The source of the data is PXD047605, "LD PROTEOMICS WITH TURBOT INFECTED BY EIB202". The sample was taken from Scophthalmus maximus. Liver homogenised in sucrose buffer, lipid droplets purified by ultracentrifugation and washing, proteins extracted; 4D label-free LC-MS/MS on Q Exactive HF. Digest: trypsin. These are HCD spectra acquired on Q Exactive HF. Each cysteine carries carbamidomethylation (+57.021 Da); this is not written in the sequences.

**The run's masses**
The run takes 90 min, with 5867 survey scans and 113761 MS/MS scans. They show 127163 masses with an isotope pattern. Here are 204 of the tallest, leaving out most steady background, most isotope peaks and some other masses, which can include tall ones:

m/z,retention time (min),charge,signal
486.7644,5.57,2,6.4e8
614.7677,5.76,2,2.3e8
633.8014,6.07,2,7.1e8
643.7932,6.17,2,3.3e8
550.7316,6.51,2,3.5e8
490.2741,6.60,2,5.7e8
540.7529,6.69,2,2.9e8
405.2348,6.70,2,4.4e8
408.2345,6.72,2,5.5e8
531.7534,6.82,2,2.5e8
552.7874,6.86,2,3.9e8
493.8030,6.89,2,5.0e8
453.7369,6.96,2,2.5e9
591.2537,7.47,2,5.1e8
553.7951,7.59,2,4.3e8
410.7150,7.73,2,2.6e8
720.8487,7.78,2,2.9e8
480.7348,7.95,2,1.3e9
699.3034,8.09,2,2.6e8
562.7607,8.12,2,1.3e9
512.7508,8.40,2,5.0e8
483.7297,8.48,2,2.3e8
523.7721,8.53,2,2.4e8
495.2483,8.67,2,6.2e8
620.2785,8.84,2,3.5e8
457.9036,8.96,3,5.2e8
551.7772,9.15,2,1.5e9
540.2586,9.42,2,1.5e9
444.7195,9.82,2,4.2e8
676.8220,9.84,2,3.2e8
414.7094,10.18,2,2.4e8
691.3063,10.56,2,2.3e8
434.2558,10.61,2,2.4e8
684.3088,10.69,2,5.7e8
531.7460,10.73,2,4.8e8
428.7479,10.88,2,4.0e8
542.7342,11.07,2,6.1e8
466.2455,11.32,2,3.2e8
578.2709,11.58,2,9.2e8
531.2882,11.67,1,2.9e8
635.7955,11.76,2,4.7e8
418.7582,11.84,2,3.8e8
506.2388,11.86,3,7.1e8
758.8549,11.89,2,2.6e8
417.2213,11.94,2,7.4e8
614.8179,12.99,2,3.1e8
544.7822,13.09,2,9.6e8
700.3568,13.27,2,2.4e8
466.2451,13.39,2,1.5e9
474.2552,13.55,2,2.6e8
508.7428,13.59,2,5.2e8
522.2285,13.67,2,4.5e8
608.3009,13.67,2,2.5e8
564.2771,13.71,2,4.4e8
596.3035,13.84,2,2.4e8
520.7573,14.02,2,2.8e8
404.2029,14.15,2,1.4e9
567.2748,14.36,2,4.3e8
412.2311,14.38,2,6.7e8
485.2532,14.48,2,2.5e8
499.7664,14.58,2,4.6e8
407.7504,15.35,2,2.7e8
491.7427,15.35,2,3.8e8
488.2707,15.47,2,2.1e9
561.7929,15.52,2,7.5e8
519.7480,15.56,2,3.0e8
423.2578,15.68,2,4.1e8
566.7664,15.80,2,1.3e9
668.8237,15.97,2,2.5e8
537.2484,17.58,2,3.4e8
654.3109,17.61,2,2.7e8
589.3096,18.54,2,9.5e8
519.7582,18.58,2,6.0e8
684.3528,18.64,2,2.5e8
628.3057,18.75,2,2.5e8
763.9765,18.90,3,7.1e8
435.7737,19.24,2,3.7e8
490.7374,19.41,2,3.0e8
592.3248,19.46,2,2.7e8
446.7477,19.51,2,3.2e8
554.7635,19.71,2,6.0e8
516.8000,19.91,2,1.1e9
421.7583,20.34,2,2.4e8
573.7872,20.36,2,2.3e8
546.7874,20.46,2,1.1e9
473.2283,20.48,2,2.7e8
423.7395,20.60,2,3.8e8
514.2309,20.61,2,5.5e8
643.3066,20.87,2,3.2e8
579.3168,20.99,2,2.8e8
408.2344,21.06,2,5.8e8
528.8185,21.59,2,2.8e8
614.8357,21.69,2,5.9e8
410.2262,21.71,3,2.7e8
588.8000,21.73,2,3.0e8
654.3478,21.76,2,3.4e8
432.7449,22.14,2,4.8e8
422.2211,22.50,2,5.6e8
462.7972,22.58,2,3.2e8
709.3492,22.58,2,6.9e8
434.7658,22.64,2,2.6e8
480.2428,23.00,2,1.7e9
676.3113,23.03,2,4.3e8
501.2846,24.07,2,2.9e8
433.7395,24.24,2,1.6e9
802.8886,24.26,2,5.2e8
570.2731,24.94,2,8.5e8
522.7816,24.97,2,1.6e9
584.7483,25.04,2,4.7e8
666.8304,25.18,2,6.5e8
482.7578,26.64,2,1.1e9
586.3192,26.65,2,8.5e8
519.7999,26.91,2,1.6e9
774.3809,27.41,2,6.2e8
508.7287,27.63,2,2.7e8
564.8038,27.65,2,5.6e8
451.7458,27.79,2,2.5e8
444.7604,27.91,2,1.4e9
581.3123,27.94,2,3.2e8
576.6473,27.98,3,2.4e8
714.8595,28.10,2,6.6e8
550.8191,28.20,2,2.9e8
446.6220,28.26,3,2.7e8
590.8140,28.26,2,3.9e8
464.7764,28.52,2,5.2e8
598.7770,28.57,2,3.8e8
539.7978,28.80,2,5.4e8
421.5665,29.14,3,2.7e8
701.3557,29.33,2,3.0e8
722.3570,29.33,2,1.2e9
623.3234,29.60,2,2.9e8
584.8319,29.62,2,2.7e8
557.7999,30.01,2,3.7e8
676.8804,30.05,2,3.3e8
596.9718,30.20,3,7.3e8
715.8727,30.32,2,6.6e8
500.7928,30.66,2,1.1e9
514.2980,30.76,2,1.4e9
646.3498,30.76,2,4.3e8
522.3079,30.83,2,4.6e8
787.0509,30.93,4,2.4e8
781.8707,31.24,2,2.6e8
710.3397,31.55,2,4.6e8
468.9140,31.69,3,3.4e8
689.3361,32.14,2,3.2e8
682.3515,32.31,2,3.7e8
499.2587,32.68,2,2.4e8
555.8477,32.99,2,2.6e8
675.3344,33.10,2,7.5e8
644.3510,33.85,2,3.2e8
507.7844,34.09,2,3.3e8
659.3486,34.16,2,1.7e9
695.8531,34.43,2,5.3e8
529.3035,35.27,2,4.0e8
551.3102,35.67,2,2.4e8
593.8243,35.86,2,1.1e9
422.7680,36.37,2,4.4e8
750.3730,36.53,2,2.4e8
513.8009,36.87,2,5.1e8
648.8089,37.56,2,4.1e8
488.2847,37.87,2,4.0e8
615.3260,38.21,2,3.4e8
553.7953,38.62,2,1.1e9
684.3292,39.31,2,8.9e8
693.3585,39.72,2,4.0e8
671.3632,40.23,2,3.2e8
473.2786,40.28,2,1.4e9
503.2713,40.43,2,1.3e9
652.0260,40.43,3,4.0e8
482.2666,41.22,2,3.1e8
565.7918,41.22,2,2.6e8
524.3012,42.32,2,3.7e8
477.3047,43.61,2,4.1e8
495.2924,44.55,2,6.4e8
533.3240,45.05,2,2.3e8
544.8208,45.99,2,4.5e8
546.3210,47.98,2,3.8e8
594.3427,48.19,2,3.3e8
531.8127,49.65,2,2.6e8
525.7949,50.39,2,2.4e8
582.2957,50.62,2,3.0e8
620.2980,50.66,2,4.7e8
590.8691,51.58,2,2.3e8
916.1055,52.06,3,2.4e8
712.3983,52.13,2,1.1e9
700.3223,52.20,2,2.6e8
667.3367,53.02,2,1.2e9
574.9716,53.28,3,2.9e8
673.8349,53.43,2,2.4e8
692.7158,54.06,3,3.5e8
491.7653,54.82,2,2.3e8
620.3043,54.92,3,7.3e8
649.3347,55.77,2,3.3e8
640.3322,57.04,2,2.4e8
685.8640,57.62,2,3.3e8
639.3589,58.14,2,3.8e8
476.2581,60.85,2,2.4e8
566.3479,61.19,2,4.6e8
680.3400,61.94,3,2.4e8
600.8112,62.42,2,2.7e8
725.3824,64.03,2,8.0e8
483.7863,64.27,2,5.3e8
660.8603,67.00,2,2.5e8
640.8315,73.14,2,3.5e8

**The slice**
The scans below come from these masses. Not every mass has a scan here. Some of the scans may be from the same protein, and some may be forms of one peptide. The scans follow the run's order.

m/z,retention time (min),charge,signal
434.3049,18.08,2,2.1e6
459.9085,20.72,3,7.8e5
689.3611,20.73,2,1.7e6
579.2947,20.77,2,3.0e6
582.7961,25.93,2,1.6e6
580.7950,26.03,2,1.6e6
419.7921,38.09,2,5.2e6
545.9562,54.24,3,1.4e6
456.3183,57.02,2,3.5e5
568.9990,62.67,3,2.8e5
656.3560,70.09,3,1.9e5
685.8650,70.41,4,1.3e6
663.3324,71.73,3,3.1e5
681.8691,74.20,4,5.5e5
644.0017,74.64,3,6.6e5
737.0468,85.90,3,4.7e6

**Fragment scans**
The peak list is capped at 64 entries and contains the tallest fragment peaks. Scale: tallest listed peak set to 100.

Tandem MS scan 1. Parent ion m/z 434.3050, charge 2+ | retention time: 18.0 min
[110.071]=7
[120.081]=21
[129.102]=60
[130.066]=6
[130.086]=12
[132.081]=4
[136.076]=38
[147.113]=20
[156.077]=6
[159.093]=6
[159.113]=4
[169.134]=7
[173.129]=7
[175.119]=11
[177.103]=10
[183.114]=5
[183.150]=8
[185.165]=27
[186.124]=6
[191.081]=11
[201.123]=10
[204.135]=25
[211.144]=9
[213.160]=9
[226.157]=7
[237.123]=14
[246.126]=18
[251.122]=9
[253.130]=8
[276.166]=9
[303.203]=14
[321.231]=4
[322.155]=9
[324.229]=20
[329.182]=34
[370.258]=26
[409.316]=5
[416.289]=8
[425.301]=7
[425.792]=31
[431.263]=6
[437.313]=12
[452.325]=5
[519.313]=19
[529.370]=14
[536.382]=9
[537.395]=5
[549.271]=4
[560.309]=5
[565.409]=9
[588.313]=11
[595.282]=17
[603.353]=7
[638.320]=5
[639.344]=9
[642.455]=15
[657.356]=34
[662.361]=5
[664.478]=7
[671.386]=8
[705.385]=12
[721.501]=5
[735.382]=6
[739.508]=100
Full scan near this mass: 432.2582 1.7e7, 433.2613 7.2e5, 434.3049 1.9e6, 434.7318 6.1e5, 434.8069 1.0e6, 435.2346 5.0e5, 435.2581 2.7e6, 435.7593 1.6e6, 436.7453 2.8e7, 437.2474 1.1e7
Peaks accounted for: y1-H2O 129.102, y1-NH3 130.086, y1 147.113, y2-H2O 186.124, y2 204.135, b2 226.157, y3 303.203, b3-H2O 321.231, b6-NH3++ 324.229, y7++ 370.258, y4 416.289, prec-H2O++ 425.301, prec-NH3++ 425.792, int PLLI 437.313, b4 452.325, y5 529.370, int PLLIV 536.382, b5 565.409, y6 642.455, b6 664.478, b7 721.501, y7 739.508
Hits:
#1 KPLLIVGK: 0.99
Protein: Hepatic triacylglycerol lipase (F2P81_004555, A0A6A4TFK7)

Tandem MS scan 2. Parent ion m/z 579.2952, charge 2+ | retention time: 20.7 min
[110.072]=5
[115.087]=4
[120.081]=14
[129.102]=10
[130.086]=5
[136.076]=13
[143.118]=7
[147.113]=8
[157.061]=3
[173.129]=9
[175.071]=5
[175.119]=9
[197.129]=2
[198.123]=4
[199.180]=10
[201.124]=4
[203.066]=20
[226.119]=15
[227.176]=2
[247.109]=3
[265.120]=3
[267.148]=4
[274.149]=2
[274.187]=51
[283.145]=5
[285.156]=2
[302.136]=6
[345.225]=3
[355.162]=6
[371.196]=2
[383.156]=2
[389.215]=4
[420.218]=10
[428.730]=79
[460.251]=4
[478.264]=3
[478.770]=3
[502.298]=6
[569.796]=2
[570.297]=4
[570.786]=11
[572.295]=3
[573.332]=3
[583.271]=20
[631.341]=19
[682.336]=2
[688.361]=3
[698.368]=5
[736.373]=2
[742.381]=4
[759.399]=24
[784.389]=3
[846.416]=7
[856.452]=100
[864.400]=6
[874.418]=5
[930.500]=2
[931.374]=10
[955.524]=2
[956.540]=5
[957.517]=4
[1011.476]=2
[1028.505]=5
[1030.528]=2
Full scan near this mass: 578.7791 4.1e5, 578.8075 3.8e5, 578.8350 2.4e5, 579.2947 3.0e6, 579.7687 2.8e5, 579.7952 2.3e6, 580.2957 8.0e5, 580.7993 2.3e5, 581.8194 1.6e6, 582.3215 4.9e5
Peaks accounted for: a2 175.071, y1 175.119, int VP 197.129, int PQ-CO 198.123, b2 203.066, int PQ 226.119, y2 274.187, b3 302.136, int PQE 355.162, y6-H2O++ 371.196, y3 389.215, y7-NH3++ 420.218, y7++ 428.730, y8++ 478.264, y8++ isotope 478.770, y4 502.298, int PQEID 583.271, y5 631.341, int PQEIDV 682.336, y6 759.399, y7 856.452, y8 955.524
Hits:
#1 SDVPQEIDVR: 0.99
Protein: Phosphatidylcholine-sterol acyltransferase (F2P81_025575, A0A2U9BX89)

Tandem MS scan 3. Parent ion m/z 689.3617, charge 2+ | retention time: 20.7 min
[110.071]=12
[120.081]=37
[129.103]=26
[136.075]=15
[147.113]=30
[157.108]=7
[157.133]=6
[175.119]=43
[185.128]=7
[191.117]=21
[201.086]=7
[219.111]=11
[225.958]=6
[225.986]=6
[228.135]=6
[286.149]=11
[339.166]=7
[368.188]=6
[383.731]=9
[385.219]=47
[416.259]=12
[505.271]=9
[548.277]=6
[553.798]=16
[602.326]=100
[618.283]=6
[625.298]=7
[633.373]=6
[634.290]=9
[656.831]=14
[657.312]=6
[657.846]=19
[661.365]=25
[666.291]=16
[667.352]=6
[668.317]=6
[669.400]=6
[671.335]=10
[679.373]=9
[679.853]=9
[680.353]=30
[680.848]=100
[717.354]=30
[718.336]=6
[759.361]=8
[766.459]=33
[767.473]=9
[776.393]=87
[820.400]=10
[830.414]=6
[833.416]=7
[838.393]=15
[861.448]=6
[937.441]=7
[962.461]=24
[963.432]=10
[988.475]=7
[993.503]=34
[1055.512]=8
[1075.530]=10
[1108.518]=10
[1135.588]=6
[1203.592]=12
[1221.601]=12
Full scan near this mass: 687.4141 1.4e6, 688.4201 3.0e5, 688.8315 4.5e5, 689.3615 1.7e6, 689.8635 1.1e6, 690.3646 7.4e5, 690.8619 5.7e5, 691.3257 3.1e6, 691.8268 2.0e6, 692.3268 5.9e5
Peaks accounted for: Y immonium 136.075, y1-H2O 157.108, y1 175.119, y2-NH3 286.149, b3-NH3 368.188, b3 385.219, y3 416.259, b4 548.277, y5 602.326, a5 633.373, b5 661.365, prec-H2O++ 680.353, prec-NH3++ 680.848, y6 717.354, b6-NH3 759.361, b6 776.393, b7 833.416, b8 962.461, y8 993.503, b9 1075.530, y9 1108.518, b10 1203.592, y10 1221.601
Hits:
#1 RLDYIN[Deamidated]GEIQR: 0.99
Protein: Prefoldin subunit 6 (SMAX5B_019145, A0A2U9C9Z3)

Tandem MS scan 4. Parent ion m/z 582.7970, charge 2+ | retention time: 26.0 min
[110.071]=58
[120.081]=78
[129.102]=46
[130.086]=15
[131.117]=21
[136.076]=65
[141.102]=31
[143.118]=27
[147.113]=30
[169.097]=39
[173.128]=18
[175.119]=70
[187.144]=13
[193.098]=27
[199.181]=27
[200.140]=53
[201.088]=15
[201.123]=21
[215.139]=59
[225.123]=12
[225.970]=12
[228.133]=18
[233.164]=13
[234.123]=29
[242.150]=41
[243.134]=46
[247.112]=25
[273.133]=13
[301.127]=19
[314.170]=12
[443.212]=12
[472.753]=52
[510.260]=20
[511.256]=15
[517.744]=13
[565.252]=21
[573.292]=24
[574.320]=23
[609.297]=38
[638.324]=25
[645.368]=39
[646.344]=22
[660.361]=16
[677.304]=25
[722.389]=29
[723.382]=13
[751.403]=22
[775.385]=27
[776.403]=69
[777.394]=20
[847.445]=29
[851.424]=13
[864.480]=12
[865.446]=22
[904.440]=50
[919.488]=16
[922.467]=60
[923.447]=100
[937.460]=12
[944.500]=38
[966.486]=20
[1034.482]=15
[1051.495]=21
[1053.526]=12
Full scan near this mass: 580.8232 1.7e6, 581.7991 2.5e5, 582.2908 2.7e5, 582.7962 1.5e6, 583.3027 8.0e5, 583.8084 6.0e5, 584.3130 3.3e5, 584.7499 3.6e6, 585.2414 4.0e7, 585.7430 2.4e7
Peaks accounted for: F immonium 120.081, y1 175.119, b2-NH3 225.123, b2 242.150, y4-H2O++ 273.133, y8-NH3++ 517.744, y5 677.304, y7 923.447, y8-NH3 1034.482, y8 1051.495
Hits:
#1 IQFVNQMER: 0.70
Protein: Hepatic triacylglycerol lipase (F2P81_004555, A0A6A4TFK7), if the peptide is right

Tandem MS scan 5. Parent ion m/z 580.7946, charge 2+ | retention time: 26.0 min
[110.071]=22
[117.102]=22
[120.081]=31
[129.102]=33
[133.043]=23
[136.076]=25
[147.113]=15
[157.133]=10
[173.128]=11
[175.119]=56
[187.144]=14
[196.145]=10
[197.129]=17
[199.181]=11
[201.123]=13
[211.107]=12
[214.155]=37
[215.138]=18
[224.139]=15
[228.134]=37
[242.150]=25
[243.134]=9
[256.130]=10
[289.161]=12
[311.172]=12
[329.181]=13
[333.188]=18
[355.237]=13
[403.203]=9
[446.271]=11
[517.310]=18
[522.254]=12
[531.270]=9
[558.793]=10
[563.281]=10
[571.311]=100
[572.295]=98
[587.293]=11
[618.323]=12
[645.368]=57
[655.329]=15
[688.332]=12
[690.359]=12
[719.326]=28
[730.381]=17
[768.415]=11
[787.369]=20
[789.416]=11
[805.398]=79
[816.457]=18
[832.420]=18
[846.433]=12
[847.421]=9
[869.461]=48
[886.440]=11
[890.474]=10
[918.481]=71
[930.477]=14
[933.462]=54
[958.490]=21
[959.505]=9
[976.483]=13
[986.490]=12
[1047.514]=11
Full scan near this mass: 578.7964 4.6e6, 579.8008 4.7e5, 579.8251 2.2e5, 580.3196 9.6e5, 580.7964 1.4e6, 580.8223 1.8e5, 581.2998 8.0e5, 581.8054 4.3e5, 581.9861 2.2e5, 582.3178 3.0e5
Peaks accounted for: y1 175.119, b2-NH3 211.107, b2 228.134, y3 289.161, b3-H2O 311.172, b3 329.181, y9-H2O++ 522.254, y9++ 531.270, y5 572.295, y6-CH4SO 655.329, y6 719.326, y7-CH4SO 768.415, y7 832.420, y8-CH4SO 869.461, y8 933.462, b9 986.490
Hits:
#1 VQTIM[Oxidation]PWGGR: 0.90
Protein: Hepatic triacylglycerol lipase (F2P81_004555, A0A6A4TFK7)

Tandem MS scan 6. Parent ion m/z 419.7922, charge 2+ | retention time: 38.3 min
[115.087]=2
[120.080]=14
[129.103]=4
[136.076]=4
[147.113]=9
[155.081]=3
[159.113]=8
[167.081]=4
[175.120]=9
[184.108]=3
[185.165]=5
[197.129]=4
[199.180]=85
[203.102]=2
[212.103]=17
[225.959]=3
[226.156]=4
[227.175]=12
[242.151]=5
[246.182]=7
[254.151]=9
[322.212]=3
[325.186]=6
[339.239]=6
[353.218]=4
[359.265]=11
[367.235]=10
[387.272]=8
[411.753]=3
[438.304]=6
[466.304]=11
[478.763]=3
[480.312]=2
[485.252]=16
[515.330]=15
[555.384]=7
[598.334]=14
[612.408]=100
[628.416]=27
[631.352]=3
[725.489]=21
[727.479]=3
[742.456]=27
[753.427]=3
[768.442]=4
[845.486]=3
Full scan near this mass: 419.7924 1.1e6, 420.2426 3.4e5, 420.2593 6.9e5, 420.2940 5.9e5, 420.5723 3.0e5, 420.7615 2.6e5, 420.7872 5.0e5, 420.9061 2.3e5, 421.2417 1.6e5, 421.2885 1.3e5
Peaks accounted for: y1-H2O 129.103, y1 147.113, int GP 155.081, int PV 197.129, a2 199.180, b2 227.175, y2 246.182, int GPV 254.151, y3 359.265, int IGPV 367.235, b5 480.312, y5 555.384, y6 612.408, y7 725.489
Hits:
#1 LIGPVLVK: 0.90
Protein: Prefoldin subunit 6 (SMAX5B_019145, A0A2U9C9Z3)

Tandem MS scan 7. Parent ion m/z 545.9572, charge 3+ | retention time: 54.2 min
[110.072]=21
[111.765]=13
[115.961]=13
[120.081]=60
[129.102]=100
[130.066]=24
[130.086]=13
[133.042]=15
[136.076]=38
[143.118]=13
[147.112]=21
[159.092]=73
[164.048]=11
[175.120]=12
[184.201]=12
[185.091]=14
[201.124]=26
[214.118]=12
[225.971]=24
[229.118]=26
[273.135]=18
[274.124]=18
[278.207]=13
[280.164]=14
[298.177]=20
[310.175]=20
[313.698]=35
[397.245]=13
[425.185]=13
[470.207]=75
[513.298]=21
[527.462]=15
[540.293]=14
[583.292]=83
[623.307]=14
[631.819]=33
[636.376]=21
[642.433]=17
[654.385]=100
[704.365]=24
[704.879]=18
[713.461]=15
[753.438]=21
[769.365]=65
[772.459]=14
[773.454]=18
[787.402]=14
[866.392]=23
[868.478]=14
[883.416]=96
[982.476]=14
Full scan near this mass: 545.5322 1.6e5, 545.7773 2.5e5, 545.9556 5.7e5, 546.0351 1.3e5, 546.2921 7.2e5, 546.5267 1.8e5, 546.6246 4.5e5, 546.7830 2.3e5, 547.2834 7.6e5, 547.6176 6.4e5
Peaks accounted for: y1-H2O 129.102, y1-NH3 130.086, C(cam) immonium 133.042, Y immonium 136.076, y1 147.112, W immonium 159.092, int PS 185.091, a2 201.124, int VN 214.118, b2 229.118, int PSL-H2O 280.164, int PSL 298.177, y2 310.175, int PSLV 397.245, y3 470.207, y4 583.292, y10-NH3++ 631.819, b6-H2O 636.376, b6 654.385, y11++ 704.365, b7 753.438, y5 769.365, y6-NH3 866.392, y6 883.416, y7 982.476
Hits:
#1 LDKPSLVNWLCYK: 0.99
Protein: Phosphatidylcholine-sterol acyltransferase (F2P81_025575, A0A2U9BX89)

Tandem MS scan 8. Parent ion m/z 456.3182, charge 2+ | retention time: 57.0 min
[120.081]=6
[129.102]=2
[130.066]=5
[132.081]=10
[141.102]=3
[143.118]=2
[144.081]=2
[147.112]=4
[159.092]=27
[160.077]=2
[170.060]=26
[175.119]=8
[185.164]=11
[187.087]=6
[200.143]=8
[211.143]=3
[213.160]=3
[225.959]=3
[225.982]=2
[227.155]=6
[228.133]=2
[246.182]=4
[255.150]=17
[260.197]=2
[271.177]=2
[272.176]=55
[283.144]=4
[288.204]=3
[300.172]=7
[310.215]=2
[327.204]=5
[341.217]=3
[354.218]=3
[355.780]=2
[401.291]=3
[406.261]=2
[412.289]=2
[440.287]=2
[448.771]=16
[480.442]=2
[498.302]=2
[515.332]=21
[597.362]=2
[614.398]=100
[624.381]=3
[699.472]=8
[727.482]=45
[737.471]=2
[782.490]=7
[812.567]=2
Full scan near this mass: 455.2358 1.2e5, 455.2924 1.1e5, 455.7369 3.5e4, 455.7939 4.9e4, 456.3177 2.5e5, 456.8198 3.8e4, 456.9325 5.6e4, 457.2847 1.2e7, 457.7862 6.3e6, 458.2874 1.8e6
Peaks accounted for: y1-H2O 129.102, y1 147.112, a2 185.164, b2 213.160, y2 260.197, b3 327.204, b4 440.287, y6 699.472, y7 812.567
Hits:
#1 VINLLVLK: 0.75
Protein: PAN2-PAN3 deadenylation complex catalytic subunit PAN2 (PAN2, A0A6A4SVF4), if the peptide is right

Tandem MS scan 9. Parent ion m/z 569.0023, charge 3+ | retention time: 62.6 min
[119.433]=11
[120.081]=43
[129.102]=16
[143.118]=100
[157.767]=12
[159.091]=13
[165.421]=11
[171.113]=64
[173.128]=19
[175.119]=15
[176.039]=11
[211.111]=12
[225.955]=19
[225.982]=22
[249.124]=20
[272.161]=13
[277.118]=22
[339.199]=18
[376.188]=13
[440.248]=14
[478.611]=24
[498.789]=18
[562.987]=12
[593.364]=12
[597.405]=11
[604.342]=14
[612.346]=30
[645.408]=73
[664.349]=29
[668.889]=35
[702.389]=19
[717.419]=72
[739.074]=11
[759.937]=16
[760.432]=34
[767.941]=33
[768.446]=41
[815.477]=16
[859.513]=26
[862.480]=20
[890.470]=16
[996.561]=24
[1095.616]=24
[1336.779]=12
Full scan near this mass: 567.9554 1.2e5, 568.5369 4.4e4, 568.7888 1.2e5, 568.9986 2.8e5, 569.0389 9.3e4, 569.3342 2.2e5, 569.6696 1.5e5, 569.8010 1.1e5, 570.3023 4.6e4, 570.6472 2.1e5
Peaks accounted for: F immonium 120.081, a2 143.118, b2 171.113, y1 175.119, b3 272.161, int TPLQ 440.248, y12+++ 478.611, y8++ 498.789, prec-H2O+++ 562.987, y10++ 612.346, y5 645.408, y11++ 668.889, y12++ 717.419, y6 760.432, y13++ 767.941, y13++ isotope 768.446, y7 859.513, y8 996.561, y9 1095.616, y11 1336.779
Hits:
#1 AVTPLQVHVDPLFLR: 0.90
Protein: PAN2-PAN3 deadenylation complex catalytic subunit PAN2 (PAN2, A0A6A4SVF4)

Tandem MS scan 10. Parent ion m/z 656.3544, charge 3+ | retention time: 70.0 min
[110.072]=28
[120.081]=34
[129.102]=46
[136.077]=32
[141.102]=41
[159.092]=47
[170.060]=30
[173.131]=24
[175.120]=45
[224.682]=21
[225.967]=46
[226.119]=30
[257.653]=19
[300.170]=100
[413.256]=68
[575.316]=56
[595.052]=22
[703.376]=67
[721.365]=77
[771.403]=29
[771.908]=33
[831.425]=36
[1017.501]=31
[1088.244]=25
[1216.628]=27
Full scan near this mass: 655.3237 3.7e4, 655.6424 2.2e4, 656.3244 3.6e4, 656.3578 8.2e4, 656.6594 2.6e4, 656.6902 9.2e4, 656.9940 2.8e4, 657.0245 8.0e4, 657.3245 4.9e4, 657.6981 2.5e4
Peaks accounted for: W immonium 159.092, y1 175.120, int PQ 226.119, b2 300.170, b3 413.256, y5 575.316, y6 703.376, y12++ 721.365, y7 831.425, y8 1017.501, y10 1216.628
Hits:
#1 LWLLPQAQWQQGETLR: 0.99
Protein: Large ribosomal subunit protein mL46 (mrpl46, A0A8D3AGG9)

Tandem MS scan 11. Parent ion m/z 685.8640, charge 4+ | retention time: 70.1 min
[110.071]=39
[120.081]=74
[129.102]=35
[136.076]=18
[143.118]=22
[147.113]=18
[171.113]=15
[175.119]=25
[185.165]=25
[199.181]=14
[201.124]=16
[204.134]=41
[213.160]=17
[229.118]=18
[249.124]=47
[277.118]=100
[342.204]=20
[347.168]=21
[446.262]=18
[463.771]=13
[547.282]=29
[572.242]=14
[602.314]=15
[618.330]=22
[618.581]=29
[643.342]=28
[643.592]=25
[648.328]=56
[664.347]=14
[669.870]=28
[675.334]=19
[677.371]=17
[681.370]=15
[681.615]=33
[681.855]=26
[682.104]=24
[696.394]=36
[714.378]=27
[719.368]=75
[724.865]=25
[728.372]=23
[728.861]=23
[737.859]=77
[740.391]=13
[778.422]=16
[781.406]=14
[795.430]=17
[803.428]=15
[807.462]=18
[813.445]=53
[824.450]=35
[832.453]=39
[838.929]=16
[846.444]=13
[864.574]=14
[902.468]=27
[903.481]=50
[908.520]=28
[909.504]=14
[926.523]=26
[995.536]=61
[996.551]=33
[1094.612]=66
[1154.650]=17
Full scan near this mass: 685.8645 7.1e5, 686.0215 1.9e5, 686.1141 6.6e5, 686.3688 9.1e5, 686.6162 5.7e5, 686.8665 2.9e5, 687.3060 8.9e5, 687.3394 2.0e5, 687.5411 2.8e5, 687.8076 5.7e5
Peaks accounted for: H immonium 110.071, y1-H2O 129.102, a2 143.118, y1 147.113, b2 171.113, y2 204.134, int LDI 342.204, y4 446.262, y15+++ 602.314, y22++++ 643.342, y22++++ isotope 643.592, y17+++ 664.347, prec-CH4SO++++ 669.870, b12++ 675.334, prec-H2O++++ 681.370, prec-NH3++++ 681.615, y6 696.394, b13++ 724.865, y19+++ 740.391, b14++ 781.406, b21+++ 803.428, y7 824.450, b22+++ 846.444, b16++ 902.468
Hits:
#1 GLTHLDIVSHEM[Oxidation]VLNQIQHILEGK: 0.99
Protein: Phosphatidylcholine-sterol acyltransferase (F2P81_025575, A0A2U9BX89)

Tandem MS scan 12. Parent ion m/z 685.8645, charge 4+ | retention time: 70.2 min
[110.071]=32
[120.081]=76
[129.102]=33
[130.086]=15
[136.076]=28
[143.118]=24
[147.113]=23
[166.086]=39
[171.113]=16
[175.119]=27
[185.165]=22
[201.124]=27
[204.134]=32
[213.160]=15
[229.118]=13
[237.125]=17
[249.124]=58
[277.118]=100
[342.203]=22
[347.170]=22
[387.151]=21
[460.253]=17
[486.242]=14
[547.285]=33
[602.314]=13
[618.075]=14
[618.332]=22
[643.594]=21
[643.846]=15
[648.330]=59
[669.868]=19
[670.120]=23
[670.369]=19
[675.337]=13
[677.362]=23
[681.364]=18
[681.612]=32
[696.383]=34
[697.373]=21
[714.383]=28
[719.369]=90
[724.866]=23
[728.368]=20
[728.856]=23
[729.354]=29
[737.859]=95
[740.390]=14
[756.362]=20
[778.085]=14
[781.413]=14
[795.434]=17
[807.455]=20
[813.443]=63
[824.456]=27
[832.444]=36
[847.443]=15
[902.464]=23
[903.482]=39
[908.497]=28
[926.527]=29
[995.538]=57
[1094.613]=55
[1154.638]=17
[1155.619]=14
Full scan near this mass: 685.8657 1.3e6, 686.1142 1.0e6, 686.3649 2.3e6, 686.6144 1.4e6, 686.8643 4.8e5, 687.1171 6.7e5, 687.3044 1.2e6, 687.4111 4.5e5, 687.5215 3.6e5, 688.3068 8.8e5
The same precursor as scan 11 and at about the same time. The peaks in common include scan 11's b13++, b14++, b16++, y1, y2, y7, y15+++ and y19+++.
Peaks accounted for: H immonium 110.071, y1-H2O 129.102, y1-NH3 130.086, a2 143.118, y1 147.113, b2 171.113, y2 204.134, y15+++ 602.314, prec-CH4SO++++ 669.868, prec-CH4SO++++ isotope 670.120, prec-CH4SO++++ 2nd isotope 670.369, b12++ 675.337, prec-H2O++++ 681.364, prec-NH3++++ 681.612, b13++ 724.866, y19+++ 740.390, y20+++ 778.085, b14++ 781.413, y7 824.456, b16++ 902.464
Hits:
#1 GLTHLDIVSHEM[Oxidation]VLNQIQHILEGK: 0.90
Protein: Phosphatidylcholine-sterol acyltransferase (F2P81_025575, A0A2U9BX89)

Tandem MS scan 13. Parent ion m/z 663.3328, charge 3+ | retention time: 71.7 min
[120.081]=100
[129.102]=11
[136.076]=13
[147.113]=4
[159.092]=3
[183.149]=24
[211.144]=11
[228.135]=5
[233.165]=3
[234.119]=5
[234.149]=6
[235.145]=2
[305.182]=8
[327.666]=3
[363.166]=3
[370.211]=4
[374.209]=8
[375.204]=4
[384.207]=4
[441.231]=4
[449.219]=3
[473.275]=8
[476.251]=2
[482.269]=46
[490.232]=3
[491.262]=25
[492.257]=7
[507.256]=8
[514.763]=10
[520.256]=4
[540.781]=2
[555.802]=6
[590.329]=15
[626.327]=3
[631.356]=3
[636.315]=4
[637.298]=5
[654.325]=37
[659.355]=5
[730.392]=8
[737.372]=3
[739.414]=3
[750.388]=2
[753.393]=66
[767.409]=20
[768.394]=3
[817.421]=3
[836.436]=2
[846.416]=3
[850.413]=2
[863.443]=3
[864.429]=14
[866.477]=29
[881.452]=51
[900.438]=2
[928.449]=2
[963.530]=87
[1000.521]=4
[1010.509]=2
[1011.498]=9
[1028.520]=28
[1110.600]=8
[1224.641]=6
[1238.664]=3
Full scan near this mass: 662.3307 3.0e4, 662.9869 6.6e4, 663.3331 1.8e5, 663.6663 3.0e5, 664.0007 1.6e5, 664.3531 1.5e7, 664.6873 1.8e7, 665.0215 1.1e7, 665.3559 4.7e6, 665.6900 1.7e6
Peaks accounted for: F immonium 120.081, y1-H2O 129.102, Y immonium 136.076, y1 147.113, b8 850.413, y7 928.449
Hits:
#1 VPGFGQTYPIEFLDYNK: 0.60
Protein: Phosphatidylcholine-sterol acyltransferase (F2P81_025575, A0A2U9BX89), if the peptide is right

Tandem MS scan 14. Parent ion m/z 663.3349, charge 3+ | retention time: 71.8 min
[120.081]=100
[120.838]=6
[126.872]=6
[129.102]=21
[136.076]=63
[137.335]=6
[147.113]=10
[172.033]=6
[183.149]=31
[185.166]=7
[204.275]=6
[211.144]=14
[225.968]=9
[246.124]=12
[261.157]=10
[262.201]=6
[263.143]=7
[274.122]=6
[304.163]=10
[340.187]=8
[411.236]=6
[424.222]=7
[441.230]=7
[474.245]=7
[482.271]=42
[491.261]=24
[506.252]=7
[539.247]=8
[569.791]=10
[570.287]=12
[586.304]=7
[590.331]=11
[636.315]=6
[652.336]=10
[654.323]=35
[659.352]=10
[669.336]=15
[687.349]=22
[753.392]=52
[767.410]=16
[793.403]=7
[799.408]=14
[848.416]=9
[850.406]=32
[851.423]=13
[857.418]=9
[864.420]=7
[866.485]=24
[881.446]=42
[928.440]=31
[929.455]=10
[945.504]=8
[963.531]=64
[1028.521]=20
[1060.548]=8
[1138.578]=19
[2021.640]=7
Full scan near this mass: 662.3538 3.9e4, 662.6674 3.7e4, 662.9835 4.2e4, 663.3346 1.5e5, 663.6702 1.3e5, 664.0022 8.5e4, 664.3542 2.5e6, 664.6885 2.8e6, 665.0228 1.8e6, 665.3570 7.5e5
Peaks accounted for: F immonium 120.081, y1-H2O 129.102, Y immonium 136.076, y1 147.113, y2 261.157, int PIE 340.187, y3 424.222, y4 539.247, y9++ 569.791, b6 586.304, y5 652.336, a7 659.352, b7-H2O 669.336, b7 687.349, y6 799.408, b8 850.406, y7 928.440, b9-H2O 929.455, b10 1060.548, y9 1138.578
Hits:
#1 VPGFGQTYPIEFLDYNK: 0.99
Protein: Phosphatidylcholine-sterol acyltransferase (F2P81_025575, A0A2U9BX89)

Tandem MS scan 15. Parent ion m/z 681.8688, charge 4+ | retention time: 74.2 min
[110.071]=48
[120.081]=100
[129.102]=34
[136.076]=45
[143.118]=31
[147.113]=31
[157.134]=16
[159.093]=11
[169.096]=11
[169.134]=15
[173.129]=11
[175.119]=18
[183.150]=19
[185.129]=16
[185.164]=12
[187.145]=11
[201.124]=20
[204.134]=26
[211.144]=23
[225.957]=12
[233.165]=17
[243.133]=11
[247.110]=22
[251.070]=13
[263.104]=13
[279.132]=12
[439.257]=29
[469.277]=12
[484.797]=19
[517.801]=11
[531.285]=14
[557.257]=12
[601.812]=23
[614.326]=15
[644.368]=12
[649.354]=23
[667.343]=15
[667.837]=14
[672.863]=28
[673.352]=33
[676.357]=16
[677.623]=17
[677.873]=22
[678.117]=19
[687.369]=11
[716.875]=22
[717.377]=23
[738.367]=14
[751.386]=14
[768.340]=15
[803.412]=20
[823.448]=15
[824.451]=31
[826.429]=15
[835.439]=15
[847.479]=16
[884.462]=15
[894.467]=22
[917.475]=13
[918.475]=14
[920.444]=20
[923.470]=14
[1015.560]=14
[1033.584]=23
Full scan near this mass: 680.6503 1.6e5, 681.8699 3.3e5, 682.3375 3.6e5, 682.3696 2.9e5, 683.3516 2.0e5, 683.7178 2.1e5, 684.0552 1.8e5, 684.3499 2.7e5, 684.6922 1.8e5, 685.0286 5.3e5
Against scan 11, the neutral mass is about 15.98 Da lighter. Shared peaks include scan 11's y1, y2 and y7. Moved by the same mass, divided by the ion's charge: scan 11's b12++ to 667.343, b13++ to 716.875, b16++ to 894.467.
Peaks accounted for: H immonium 110.071, y1-H2O 129.102, a2 143.118, y1 147.113, y2 204.134, y8++ 469.277, b11++ 601.812, b12++ 667.343, prec-NH3++++ 677.623, prec-NH3++++ isotope 677.873, b13++ 716.875, b13++ isotope 717.377, y7 824.451, b16++ 894.467
Hits:
#1 GLTHLDIVSHEMVLNQIQHILEGK: 0.90
Protein: Phosphatidylcholine-sterol acyltransferase (F2P81_025575, A0A2U9BX89)

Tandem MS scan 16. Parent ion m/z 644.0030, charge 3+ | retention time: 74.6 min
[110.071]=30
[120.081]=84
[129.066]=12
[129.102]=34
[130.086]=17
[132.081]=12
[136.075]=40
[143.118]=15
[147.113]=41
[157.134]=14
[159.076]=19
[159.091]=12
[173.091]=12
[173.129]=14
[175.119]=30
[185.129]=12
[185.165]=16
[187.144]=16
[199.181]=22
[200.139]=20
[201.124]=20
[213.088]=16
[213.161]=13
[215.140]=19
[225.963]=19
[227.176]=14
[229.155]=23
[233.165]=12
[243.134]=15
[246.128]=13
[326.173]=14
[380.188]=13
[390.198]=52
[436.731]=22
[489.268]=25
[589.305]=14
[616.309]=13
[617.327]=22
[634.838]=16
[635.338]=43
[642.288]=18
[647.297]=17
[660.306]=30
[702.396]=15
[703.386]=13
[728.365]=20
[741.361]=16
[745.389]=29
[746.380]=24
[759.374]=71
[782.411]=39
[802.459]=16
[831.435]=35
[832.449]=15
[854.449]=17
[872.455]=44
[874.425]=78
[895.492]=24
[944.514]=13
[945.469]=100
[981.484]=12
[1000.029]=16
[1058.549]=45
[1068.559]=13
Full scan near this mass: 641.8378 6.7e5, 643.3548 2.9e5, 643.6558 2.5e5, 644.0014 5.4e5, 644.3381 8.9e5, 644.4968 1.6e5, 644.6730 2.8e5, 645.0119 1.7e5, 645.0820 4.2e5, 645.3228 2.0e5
Peaks accounted for: y1-H2O 129.102, y1-NH3 130.086, y1 147.113, int LA-CO 157.134, int SL-CO 173.129, int LA 185.129, int LV-CO 185.165, int LL-CO 199.181, int SL 201.124, int LV 213.161, int LL 227.176, a2 246.128, y4 390.198, y5 489.268, y6 617.327, b6-H2O 642.288, b6 660.306, y7-NH3 728.365, b7-H2O 741.361, y7 745.389, b7 759.374, b8-H2O 854.449, b8 872.455, y8 874.425, y9 945.469, y10 1058.549
Hits:
#1 CLADSLVLLAEQQVGGEK: 0.99
Protein: Large ribosomal subunit protein mL46 (mrpl46, A0A8D3AGG9)

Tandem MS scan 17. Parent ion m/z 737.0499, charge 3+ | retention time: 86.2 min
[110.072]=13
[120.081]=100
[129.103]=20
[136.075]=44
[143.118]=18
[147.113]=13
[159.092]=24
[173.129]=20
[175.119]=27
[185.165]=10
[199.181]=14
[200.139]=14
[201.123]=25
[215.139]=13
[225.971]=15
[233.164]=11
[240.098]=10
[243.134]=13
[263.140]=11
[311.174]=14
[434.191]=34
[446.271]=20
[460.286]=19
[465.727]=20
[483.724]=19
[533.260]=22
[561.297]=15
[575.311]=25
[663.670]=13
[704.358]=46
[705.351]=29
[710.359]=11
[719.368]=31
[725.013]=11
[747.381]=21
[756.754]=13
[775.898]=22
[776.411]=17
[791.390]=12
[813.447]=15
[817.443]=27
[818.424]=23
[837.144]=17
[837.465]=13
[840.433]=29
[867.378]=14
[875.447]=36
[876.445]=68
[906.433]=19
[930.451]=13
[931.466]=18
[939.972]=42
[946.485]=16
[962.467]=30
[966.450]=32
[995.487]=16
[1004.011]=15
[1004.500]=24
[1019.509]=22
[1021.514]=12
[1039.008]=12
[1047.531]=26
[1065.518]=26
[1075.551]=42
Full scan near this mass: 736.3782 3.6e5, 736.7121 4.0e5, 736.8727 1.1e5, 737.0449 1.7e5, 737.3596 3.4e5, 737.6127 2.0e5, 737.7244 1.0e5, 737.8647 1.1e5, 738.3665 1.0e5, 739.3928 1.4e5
Peaks accounted for: none made
Hits: unknown
Some peaks fit a peptide that may have been co-isolated: GHSHFVSDVVISSDGQFALSGAWDGTLR (4+), giving y1 175.119, y4 446.271, y5 561.297, y6 747.381, b8 867.378, y9 962.467, b10 1065.518, y10 1075.551

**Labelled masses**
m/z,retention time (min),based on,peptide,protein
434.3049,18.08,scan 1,KPLLIVGK,Hepatic triacylglycerol lipase (A0A6A4TFK7)
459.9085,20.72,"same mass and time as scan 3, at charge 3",RLDYIN[Deamidated]GEIQR,Prefoldin subunit 6 (A0A2U9C9Z3)
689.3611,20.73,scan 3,RLDYIN[Deamidated]GEIQR,Prefoldin subunit 6 (A0A2U9C9Z3)
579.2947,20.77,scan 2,SDVPQEIDVR,Phosphatidylcholine-sterol acyltransferase (A0A2U9BX89)
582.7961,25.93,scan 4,IQFVNQMER (uncertain),"Hepatic triacylglycerol lipase (A0A6A4TFK7), if the peptide is right"
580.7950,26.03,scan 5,VQTIM[Oxidation]PWGGR,Hepatic triacylglycerol lipase (A0A6A4TFK7)
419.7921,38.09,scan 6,LIGPVLVK,Prefoldin subunit 6 (A0A2U9C9Z3)
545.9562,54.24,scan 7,LDKPSLVNWLCYK,Phosphatidylcholine-sterol acyltransferase (A0A2U9BX89)
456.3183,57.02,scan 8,VINLLVLK (uncertain),"PAN2, if the peptide is right"
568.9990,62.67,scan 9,AVTPLQVHVDPLFLR,PAN2
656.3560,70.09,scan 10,LWLLPQAQWQQGETLR,mrpl46
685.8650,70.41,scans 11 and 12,GLTHLDIVSHEM[Oxidation]VLNQIQHILEGK,Phosphatidylcholine-sterol acyltransferase (A0A2U9BX89)
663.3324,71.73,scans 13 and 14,VPGFGQTYPIEFLDYNK,Phosphatidylcholine-sterol acyltransferase (A0A2U9BX89)
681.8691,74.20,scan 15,GLTHLDIVSHEMVLNQIQHILEGK,Phosphatidylcholine-sterol acyltransferase (A0A2U9BX89)
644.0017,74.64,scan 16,CLADSLVLLAEQQVGGEK,mrpl46
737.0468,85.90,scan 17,unassigned,-

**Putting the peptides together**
- Scans 1 and 5: 2 peptides of Hepatic triacylglycerol lipase (F2P81_004555, A0A6A4TFK7). These scans cover residues 667-676 and 679-686 of its 745 residues. Scan 4 may belong here too.
- Scans 2, 7, 11, 12, 14 and 15: 4 peptides of Phosphatidylcholine-sterol acyltransferase (F2P81_025575, A0A2U9BX89). These scans cover residues 63-75, 123-139 and 397-430 of its 439 residues. Scan 13 may belong here too.
- Scans 3 and 6: 2 peptides of Prefoldin subunit 6 (SMAX5B_019145, A0A2U9C9Z3). These scans cover residues 59-66 and 79-89 of its 202 residues.
- Scans 10 and 16: 2 peptides of Large ribosomal subunit protein mL46 (mrpl46, A0A8D3AGG9). These scans cover residues 171-204 of its 300 residues.